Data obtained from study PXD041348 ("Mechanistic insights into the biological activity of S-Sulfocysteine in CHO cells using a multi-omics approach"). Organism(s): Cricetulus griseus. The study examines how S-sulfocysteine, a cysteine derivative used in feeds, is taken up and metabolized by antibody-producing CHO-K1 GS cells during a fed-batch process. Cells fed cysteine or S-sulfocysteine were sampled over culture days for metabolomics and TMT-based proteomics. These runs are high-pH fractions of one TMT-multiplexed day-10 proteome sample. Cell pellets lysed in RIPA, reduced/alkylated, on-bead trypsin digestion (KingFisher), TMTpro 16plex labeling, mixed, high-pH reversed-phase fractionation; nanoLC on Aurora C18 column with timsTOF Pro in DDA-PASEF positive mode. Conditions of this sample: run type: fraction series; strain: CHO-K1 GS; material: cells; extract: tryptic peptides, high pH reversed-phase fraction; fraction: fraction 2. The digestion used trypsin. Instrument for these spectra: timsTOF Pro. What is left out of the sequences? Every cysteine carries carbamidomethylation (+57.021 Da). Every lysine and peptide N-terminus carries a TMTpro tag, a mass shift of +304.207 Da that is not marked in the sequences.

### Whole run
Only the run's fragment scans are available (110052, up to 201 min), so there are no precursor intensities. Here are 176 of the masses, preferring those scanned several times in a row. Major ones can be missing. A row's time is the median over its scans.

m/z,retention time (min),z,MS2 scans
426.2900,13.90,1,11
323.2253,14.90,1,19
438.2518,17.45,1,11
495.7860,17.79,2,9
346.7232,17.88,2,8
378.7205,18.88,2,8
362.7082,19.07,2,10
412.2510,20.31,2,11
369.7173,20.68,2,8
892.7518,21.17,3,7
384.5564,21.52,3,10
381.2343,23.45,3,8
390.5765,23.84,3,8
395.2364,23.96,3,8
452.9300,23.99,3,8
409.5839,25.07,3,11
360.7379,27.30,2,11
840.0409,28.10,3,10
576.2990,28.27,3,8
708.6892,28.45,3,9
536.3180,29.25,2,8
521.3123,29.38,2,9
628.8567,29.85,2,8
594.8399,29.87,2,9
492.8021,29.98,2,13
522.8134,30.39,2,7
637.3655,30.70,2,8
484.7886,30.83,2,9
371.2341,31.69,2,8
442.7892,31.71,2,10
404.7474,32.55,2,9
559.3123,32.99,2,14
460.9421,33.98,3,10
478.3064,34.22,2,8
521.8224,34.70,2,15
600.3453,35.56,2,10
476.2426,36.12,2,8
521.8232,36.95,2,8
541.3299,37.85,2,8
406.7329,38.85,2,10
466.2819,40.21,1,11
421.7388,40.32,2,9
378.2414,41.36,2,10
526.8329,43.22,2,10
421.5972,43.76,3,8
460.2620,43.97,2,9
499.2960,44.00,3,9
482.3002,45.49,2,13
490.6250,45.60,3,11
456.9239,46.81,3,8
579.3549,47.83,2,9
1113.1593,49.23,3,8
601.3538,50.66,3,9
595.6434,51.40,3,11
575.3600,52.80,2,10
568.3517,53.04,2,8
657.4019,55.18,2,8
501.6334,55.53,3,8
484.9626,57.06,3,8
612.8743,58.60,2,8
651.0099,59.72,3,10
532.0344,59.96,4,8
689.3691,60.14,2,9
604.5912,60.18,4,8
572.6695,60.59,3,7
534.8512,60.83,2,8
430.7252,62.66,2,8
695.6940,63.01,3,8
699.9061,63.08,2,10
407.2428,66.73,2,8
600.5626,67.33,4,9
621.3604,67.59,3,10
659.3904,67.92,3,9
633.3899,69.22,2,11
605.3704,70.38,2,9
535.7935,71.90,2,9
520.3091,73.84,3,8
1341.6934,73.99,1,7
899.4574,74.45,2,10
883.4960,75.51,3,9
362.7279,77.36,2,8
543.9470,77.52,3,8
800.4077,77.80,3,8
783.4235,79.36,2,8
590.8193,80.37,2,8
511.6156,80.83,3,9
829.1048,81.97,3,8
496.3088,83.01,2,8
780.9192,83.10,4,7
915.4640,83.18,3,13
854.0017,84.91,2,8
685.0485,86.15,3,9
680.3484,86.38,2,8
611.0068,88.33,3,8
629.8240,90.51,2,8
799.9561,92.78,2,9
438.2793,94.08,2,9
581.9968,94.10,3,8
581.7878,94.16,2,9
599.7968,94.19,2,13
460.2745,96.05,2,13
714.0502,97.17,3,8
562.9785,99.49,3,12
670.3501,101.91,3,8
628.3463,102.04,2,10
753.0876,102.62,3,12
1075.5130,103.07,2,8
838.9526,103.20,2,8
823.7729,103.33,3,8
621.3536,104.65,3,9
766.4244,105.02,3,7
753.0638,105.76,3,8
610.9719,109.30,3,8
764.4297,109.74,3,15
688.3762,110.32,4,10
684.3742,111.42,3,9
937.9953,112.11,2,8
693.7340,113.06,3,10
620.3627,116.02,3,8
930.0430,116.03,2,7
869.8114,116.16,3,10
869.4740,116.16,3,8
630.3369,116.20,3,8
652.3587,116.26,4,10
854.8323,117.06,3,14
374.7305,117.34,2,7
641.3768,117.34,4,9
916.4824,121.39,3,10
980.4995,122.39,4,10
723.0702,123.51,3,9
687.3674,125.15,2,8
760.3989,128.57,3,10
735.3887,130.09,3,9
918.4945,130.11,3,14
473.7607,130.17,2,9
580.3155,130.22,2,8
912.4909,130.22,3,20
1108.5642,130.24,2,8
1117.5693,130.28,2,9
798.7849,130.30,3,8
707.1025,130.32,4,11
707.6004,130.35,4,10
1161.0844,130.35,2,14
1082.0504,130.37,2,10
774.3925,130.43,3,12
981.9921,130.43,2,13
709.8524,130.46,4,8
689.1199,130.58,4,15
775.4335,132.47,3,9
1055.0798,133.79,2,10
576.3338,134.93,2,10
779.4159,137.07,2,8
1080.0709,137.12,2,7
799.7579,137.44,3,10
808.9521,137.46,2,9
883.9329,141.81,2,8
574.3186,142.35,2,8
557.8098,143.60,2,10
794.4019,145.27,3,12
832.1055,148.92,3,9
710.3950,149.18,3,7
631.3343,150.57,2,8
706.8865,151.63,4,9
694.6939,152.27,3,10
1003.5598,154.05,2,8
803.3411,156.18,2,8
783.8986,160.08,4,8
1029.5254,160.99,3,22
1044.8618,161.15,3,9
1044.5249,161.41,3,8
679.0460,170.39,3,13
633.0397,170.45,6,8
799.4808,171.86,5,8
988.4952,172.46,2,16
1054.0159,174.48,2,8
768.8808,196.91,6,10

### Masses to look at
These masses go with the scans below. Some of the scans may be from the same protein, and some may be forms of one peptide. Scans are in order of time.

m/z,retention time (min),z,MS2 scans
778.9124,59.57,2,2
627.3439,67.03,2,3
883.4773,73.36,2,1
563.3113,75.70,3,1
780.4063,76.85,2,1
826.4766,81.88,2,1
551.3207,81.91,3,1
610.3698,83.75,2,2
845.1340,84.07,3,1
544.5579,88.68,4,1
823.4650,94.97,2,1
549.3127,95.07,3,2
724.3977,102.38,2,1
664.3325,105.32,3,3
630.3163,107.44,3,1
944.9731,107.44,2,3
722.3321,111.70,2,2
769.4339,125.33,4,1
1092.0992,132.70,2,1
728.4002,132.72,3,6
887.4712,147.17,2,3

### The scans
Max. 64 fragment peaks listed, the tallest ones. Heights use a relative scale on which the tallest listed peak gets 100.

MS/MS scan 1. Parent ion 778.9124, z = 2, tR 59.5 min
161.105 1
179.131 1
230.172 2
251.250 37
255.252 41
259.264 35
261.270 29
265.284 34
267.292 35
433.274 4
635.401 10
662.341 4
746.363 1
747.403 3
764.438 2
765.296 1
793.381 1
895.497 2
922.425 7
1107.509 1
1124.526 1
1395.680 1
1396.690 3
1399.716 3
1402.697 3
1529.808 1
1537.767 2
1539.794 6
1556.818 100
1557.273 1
Interpreted peaks:
ion	m/z
b1	433.274
y3	635.401
b3	662.341
y4	764.438
b4	793.381
y5	895.497
b5	922.425
y7-NH3	1107.509
precursor	1556.818
Candidate peptides:
1. QNDMEPSK 90%
Source protein: Vesicle-associated membrane protein-associated protein A (Vapa, A0A9J7FD42)

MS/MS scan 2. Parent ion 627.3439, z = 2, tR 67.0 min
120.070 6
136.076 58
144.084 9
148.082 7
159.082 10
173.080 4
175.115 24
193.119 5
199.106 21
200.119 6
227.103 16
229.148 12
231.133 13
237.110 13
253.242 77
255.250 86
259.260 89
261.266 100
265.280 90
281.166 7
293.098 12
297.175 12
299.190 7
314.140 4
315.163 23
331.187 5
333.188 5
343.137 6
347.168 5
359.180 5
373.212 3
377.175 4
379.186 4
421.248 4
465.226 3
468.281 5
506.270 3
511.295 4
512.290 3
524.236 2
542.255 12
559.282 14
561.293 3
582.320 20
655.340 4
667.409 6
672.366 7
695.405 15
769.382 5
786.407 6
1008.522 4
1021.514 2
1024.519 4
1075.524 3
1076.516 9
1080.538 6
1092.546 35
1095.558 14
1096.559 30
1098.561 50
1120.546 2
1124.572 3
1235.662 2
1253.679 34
Interpreted peaks:
ion	m/z
immonium Y	136.076
y3	333.188
b1	468.281
y5-NH3	542.255
y5	559.282
b2	582.320
y6-NH3	655.340
a3	667.409
y6	672.366
b3	695.405
y7-NH3	769.382
y7	786.407
b6	1008.522
precursor	1253.679
Candidate peptides:
1. YNLPESAR 99%
Source protein: 5'-nucleotidase domain-containing protein 1 (Nt5dc1, A0A8C2MJB2)

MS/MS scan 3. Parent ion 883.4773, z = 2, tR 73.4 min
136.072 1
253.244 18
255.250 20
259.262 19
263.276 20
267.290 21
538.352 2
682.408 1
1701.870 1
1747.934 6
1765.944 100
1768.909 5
Interpreted peaks:
ion	m/z
y2	538.352
b3	682.408
precursor	1765.944
Candidate peptides:
1. TLYSQDTDSK 60%
2. something else 40%
Source protein: 5'-nucleotidase domain-containing protein 1 (Nt5dc1, A0A8C2MJB2), if the peptide is right

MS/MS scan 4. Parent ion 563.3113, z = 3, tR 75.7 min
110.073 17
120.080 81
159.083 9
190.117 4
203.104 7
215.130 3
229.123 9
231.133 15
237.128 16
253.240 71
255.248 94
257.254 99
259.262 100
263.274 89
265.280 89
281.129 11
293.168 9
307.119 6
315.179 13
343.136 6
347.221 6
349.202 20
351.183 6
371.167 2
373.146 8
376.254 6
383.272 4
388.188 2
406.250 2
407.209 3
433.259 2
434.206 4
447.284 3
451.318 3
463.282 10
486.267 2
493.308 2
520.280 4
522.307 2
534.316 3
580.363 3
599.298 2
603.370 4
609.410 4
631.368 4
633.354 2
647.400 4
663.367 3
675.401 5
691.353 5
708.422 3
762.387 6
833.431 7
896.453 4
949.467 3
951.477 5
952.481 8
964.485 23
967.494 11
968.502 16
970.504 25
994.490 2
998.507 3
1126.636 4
Interpreted peaks:
ion	m/z
immonium F	120.080
y1	451.318
b2	463.282
y6-H2O++	520.280
y2	580.363
b4	631.368
y3	708.422
b6	833.431
y5	970.504
Candidate peptides:
1. TGPASDFQEK 90%
Source protein: FUN14 domain-containing protein 2 (Fundc2, A0A061HYK1)

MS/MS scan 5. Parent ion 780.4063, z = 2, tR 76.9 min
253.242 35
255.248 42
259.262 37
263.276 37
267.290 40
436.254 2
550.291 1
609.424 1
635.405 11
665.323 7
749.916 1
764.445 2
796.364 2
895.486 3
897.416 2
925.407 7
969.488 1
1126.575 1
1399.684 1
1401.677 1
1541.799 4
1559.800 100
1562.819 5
Interpreted peaks:
ion	m/z
b1	436.254
b2	550.291
y3	635.405
b3	665.323
y4	764.445
b4	796.364
y5	895.486
a5	897.416
b5	925.407
precursor	1559.800
Candidate peptides:
1. MNDMEPSK 90%
Source protein: a variant or close relative of Vesicle-associated membrane protein-associated protein A (Vapa, A0A9J7FD42)

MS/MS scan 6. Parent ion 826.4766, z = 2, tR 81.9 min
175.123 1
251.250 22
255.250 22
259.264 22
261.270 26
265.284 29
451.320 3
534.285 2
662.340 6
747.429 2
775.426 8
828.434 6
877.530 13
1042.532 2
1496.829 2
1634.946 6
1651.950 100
Interpreted peaks:
ion	m/z
y1	451.320
b2	534.285
b3	662.340
a4	747.429
b4	775.426
y5	877.530
precursor	1651.950
Candidate peptides:
1. NDQIPTEVK 90%
Source protein: FUN14 domain-containing protein 2 (Fundc2, A0A061HYK1)

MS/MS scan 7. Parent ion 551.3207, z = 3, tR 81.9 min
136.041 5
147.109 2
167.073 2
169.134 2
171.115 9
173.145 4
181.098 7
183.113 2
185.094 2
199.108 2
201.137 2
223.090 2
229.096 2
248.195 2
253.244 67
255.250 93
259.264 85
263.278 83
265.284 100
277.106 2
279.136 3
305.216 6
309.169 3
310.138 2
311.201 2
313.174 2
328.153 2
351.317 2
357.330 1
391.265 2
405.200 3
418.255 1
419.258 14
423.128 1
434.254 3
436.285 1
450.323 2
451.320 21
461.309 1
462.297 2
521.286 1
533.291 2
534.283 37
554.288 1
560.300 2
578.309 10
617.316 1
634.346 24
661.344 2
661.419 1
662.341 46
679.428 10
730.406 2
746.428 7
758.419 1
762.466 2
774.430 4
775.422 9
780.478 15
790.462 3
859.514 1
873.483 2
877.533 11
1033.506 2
Same neutral mass as scan 6, at another charge and at about the same time. The peaks in common include scan 6's b2, b3, b4, y1 and y5.
Interpreted peaks:
ion	m/z
tag ion	305.216
a1	391.265
b1	419.258
y1	451.320
b2	534.283
a3	634.346
y3-H2O	661.419
b3	662.341
y3	679.428
y4-H2O	762.466
b4	775.422
y4	780.478
y5-H2O	859.514
y5	877.533
Candidate peptides:
1. NDQIPTEVK 99%
Source protein: FUN14 domain-containing protein 2 (Fundc2, A0A061HYK1)

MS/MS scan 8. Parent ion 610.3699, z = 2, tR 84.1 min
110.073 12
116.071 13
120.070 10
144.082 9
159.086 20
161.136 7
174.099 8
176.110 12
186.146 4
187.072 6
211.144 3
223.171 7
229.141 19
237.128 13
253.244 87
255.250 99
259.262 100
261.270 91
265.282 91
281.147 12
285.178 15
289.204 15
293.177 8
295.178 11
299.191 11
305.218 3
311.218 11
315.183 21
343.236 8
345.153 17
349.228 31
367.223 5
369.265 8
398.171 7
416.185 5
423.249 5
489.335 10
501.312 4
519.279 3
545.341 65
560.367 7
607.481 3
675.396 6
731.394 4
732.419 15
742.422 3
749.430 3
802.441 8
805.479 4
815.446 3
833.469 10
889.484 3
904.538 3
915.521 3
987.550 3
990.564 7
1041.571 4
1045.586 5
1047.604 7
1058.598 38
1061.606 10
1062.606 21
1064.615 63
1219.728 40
Interpreted peaks:
ion	m/z
b2	489.335
y5	545.341
b3	560.367
b4	675.396
y7	731.394
b5	732.419
y8	802.441
b6-H2O	815.446
b6	833.469
precursor	1219.728
Candidate peptides:
1. LAADGTVLR 90%
Source protein: 5'-nucleotidase domain-containing protein 1 (Nt5dc1, A0A8C2MJB2)

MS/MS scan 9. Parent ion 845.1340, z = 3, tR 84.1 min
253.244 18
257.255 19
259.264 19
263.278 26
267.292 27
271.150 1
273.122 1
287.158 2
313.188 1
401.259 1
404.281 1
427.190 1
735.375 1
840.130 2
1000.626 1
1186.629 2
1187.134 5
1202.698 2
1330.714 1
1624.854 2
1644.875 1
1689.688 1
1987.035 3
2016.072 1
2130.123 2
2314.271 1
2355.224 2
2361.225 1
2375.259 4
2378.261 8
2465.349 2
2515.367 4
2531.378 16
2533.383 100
Interpreted peaks:
ion	m/z
b1	404.281
y7	1000.626
b9-NH3	1186.629
y10	1330.714
y14	1644.875
y17	2016.072
y18	2130.123
precursor	2533.383
Candidate peptides:
1. VNLEESAGVENSPAGARPK 90%
Source protein: Sec1 family domain-containing protein 1 (Scfd1, A0A8C2QHG2)

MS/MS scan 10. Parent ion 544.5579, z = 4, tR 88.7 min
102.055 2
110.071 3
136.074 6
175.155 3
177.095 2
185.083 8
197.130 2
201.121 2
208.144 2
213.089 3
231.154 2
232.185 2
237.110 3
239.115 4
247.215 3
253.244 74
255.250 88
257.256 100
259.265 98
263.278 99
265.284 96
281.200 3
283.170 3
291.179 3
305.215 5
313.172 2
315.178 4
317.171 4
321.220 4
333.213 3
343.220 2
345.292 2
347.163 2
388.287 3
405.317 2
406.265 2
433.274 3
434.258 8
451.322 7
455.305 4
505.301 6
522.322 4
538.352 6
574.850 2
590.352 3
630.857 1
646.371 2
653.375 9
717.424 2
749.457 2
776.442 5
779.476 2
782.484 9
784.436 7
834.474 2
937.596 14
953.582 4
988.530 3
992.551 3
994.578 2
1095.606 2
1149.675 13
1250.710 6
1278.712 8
Interpreted peaks:
ion	m/z
immonium E	102.055
tag ion	305.215
a1	406.265
b1	434.258
y1	451.322
b2	505.301
y2	538.352
b6-H2O++	630.857
y3	653.375
b3	937.596
b5	1149.675
b6	1278.712
Candidate peptides:
1. EAKPDELMDSK 80%
2. EAKPEDLMDSK 5%
Source protein: Vesicle-associated membrane protein-associated protein A (Vapa, A0A9J7FD42), if the peptide is right

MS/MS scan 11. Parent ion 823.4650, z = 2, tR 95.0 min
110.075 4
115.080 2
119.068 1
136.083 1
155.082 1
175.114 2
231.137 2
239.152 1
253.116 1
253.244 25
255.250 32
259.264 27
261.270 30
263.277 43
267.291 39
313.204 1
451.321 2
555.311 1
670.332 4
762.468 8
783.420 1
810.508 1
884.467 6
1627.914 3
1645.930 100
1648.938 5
Interpreted peaks:
ion	m/z
y1	451.321
b2	555.311
b3	670.332
y4	762.468
b4	783.420
b5	884.467
precursor	1645.930
Candidate peptides:
1. SYDLTPVDK 90%
Source protein: Sec1 family domain-containing protein 1 (Scfd1, A0A8C2QHG2)

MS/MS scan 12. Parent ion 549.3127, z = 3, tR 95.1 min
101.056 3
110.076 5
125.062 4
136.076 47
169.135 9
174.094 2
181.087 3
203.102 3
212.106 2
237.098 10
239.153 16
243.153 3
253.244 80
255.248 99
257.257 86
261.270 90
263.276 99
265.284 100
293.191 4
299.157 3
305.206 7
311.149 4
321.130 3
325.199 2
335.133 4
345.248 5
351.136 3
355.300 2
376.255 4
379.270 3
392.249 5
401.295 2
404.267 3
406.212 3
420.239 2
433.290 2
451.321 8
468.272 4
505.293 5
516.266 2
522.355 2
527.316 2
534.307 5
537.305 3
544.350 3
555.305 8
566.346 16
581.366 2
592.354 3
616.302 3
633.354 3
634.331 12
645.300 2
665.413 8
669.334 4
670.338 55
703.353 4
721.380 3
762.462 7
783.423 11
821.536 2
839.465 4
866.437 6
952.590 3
The same neutral mass as scan 11, at another charge and at about the same time. The peaks in common include scan 11's b2, b3, b4, y1 and y4.
Interpreted peaks:
ion	m/z
immonium Y	136.076
b1	392.249
y1	451.321
a2	527.316
b2-H2O	537.305
b2	555.305
y2	566.346
y3	665.413
b3	670.338
y4	762.462
b4	783.423
Candidate peptides:
1. SYDLTPVDK 99%
Source protein: Sec1 family domain-containing protein 1 (Scfd1, A0A8C2QHG2)

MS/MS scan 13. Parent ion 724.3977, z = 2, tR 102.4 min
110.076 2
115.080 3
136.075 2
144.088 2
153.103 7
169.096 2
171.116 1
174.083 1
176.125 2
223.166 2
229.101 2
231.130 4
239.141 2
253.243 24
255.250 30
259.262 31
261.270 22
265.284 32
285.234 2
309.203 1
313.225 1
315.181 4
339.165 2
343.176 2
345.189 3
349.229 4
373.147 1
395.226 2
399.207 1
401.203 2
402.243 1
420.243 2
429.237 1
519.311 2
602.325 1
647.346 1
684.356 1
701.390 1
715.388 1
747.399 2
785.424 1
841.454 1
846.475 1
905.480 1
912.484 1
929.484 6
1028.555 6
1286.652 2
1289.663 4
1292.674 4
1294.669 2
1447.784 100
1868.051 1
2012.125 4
Interpreted peaks:
ion	m/z
y4	402.243
b1	420.243
b2	519.311
y6	602.325
y7-NH3	684.356
y7	701.390
precursor-H2O++	715.388
b4	747.399
b5	846.475
y9	929.484
y10	1028.555
precursor	1447.784
Candidate peptides:
1. DVPMVAEGLGR 90%
Source protein: V-type proton ATPase subunit S1 (Atp6ap1, A0A8C2M6J7)

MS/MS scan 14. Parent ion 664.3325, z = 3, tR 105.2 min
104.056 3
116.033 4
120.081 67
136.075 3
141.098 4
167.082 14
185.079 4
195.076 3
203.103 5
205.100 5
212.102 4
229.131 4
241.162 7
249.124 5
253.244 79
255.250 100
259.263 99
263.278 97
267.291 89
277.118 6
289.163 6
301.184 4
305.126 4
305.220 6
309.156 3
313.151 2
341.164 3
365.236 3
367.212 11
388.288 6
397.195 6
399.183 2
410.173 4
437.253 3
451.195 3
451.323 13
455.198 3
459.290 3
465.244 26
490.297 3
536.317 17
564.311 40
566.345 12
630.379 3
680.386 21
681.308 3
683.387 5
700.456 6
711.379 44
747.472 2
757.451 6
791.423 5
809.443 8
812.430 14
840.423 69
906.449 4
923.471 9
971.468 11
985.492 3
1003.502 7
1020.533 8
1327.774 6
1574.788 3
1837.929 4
Interpreted peaks:
ion	m/z
immonium F	120.081
a1	437.253
y1	451.323
b1	465.244
a2	536.317
b2	564.311
y2	566.345
y3	680.386
a3	683.387
b3	711.379
y4-H2O	791.423
y4	809.443
a4	812.430
b4	840.423
y5-NH3	906.449
y5	923.471
b5	971.468
y6-NH3	1003.502
y6	1020.533
Candidate peptides:
1. CVFEMPNENDK 99%
Source protein: Vesicle-associated membrane protein-associated protein A (Vapa, A0A9J7FD42)

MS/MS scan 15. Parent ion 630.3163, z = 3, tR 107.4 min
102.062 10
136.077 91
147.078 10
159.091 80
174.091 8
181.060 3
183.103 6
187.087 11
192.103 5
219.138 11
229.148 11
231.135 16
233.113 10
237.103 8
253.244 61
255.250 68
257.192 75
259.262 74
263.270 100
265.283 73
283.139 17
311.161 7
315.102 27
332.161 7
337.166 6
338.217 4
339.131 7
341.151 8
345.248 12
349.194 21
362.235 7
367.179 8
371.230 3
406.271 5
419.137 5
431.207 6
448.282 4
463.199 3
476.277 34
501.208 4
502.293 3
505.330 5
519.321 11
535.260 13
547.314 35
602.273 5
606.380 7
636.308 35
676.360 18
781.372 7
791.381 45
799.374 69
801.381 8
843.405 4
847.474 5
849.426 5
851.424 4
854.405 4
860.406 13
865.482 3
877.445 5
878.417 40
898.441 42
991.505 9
Interpreted peaks:
ion	m/z
immonium Y	136.077
immonium W	159.091
b1	362.235
a2	448.282
b2	476.277
a3	519.321
y4	535.260
b3	547.314
y5	636.308
b4	676.360
b5	791.381
y6	799.374
b6-H2O	860.406
b6	878.417
y7	898.441
b7	991.505
Candidate peptides:
1. GNAEDSLVYTWSSR 99%
Source protein: 5'-nucleotidase domain-containing protein 1 (Nt5dc1, A0A8C2MJB2)

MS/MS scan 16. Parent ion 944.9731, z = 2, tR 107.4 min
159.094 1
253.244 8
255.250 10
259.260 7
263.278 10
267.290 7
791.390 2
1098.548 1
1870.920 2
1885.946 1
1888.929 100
Interpreted peaks:
ion	m/z
immonium W	159.094
b5	791.390
y9	1098.548
precursor	1888.929
Candidate peptides:
1. GNAEDSLVYTWSSR 60%
2. something else 40%
Source protein: 5'-nucleotidase domain-containing protein 1 (Nt5dc1, A0A8C2MJB2), if the peptide is right

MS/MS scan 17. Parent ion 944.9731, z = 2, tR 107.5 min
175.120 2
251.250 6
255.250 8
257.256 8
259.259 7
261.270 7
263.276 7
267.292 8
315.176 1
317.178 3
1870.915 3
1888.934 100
Interpreted peaks:
ion	m/z
y1	175.120
precursor	1888.934
Candidate peptides:
1. GNAEDSLVYTWSSR 60%
2. something else 40%
Source protein: 5'-nucleotidase domain-containing protein 1 (Nt5dc1, A0A8C2MJB2), if the peptide is right

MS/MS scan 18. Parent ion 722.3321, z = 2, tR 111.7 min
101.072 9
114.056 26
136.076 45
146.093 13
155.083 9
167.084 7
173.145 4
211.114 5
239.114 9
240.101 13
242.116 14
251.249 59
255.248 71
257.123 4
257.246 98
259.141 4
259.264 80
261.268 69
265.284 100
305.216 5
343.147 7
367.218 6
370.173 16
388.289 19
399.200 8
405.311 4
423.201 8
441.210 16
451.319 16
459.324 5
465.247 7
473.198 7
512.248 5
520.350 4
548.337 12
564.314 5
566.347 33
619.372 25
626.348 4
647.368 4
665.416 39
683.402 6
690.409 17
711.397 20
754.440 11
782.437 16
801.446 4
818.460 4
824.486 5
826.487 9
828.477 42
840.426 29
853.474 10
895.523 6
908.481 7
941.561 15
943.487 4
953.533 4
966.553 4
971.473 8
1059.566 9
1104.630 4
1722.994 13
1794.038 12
Interpreted peaks:
ion	m/z
tag ion	305.216
b1	465.247
y4	473.198
b2	564.314
b4	840.426
b5	971.473
Candidate peptides:
1. CVFEMPNEN 30%
2. something else 70%
Source protein: Vesicle-associated membrane protein-associated protein A (Vapa, A0A9J7FD42), if the peptide is right

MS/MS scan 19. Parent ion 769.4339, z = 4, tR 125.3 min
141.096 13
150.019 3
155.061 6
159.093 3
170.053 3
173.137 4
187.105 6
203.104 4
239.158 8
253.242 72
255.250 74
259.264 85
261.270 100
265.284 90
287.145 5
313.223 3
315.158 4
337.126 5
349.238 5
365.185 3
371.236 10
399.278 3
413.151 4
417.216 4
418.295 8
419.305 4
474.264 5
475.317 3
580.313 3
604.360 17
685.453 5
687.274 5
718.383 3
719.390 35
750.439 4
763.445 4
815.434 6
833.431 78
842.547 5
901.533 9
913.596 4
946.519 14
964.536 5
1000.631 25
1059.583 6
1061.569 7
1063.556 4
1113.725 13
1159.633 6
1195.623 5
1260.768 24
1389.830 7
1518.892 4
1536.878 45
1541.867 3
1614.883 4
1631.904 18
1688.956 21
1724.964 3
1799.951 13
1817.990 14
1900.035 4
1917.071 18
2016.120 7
Interpreted peaks: none made
Candidate peptides: no reliable match

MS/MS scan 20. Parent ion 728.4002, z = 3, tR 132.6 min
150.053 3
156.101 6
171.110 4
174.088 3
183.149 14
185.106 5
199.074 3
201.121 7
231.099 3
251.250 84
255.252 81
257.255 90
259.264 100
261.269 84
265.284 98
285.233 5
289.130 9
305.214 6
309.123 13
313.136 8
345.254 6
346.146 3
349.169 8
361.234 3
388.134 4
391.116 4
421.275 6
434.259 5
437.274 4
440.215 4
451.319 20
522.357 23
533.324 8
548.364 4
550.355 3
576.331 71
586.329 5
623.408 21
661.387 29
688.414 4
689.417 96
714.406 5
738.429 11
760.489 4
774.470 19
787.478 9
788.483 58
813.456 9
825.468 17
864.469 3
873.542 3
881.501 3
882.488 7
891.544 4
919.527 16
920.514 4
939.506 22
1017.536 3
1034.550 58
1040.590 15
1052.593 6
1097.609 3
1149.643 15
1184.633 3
Interpreted peaks:
ion	m/z
tag ion	305.214
int. VMD	346.146
y1	451.319
y2	522.357
b3	576.331
y3	623.408
b4	689.417
y4	738.429
a5	760.489
b5	788.483
y5	825.468
y6-H2O	864.469
y6	882.488
b6	919.527
y7	939.506
b7	1034.550
y8	1052.593
y9	1149.643
Candidate peptides:
1. GVDIVMDPLGGSDTAK 99%
Source protein: Synaptic vesicle membrane protein VAT-1 homolog (A0A8C2LCW7)

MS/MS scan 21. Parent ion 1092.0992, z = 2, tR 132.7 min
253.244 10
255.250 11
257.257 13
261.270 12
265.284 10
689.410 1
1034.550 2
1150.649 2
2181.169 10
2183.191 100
Interpreted peaks:
ion	m/z
b4	689.410
b7	1034.550
precursor	2183.191
Candidate peptides:
1. GVDIVMDPLGGSDTAK 60%
2. something else 40%
Source protein: Synaptic vesicle membrane protein VAT-1 homolog (A0A8C2LCW7), if the peptide is right

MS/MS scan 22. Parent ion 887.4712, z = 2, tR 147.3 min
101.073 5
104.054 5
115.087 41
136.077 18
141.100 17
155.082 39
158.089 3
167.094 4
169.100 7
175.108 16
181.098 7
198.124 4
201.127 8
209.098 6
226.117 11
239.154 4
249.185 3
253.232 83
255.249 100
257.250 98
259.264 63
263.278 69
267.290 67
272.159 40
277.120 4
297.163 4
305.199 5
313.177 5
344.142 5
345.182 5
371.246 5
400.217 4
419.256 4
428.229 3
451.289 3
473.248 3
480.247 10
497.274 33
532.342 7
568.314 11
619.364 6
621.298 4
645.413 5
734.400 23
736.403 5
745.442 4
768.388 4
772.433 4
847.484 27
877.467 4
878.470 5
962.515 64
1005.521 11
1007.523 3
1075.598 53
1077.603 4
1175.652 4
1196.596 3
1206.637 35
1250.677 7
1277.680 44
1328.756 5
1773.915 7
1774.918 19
Interpreted peaks:
ion	m/z
immonium M	104.054
y2	175.108
y3	272.159
y4	400.217
b1	419.256
y5-NH3	480.247
y5	497.274
b2	532.342
y6	568.314
b3	619.364
b4	734.400
b5	847.484
precursor-H2O++	878.470
b6	962.515
b7	1075.598
b8	1206.637
b9	1277.680
Candidate peptides:
1. NLSDIDLMAPQPGV 99%
Source protein: Mitochondrial import receptor subunit TOM6 homolog (Tomm6, A0A061IPA8)

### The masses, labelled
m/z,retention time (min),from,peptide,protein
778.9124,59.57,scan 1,QNDMEPSK,Vapa
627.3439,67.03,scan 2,YNLPESAR,Nt5dc1
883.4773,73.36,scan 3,TLYSQDTDSK (uncertain),"Nt5dc1, if the peptide is right"
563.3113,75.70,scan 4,TGPASDFQEK,Fundc2
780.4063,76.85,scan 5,MNDMEPSK,a variant or close relative of Vapa
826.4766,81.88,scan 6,NDQIPTEVK,Fundc2
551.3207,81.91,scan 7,NDQIPTEVK,Fundc2
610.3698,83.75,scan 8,LAADGTVLR,Nt5dc1
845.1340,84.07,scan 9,VNLEESAGVENSPAGARPK,Scfd1
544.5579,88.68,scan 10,EAKPDELMDSK (uncertain),"Vapa, if the peptide is right"
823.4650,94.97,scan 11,SYDLTPVDK,Scfd1
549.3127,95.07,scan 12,SYDLTPVDK,Scfd1
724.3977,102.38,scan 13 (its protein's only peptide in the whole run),DVPMVAEGLGR,Atp6ap1 (rests on one peptide)
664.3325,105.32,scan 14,CVFEMPNENDK,Vapa
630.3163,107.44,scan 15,GNAEDSLVYTWSSR,Nt5dc1
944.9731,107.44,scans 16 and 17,GNAEDSLVYTWSSR (uncertain),"Nt5dc1, if the peptide is right"
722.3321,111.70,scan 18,CVFEMPNEN (only a guess),"Vapa, if the peptide is right"
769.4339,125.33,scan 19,unlabelled,-
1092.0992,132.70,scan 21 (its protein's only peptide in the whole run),GVDIVMDPLGGSDTAK (uncertain),"Synaptic vesicle membrane protein VAT-1 homolog (A0A8C2LCW7), if the peptide is right (rests on one peptide)"
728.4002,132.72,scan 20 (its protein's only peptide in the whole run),GVDIVMDPLGGSDTAK,Synaptic vesicle membrane protein VAT-1 homolog (A0A8C2LCW7) (rests on one peptide)
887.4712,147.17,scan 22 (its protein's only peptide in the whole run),NLSDIDLMAPQPGV,Tomm6 (rests on one peptide)

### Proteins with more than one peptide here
- Scans 1, 5 and 14: 3 peptides of Vesicle-associated membrane protein-associated protein A (Vapa, A0A9J7FD42) or of its close relatives. Scans 10 and 18 may belong here too.
- Scans 2, 8 and 15: 3 peptides of 5'-nucleotidase domain-containing protein 1 (Nt5dc1, A0A8C2MJB2). These scans cover residues 24-31, 78-86 and 389-402 of its 462 residues. Scans 3, 16 and 17 may belong here too.
- Scans 4, 6 and 7: 2 peptides of FUN14 domain-containing protein 2 (Fundc2, A0A061HYK1). These scans cover residues 11-20 and 172-180 of its 210 residues.
- Scans 9, 11 and 12: 2 peptides of Sec1 family domain-containing protein 1 (Scfd1, A0A8C2QHG2). These scans cover residues 289-307 and 313-321 of its 639 residues.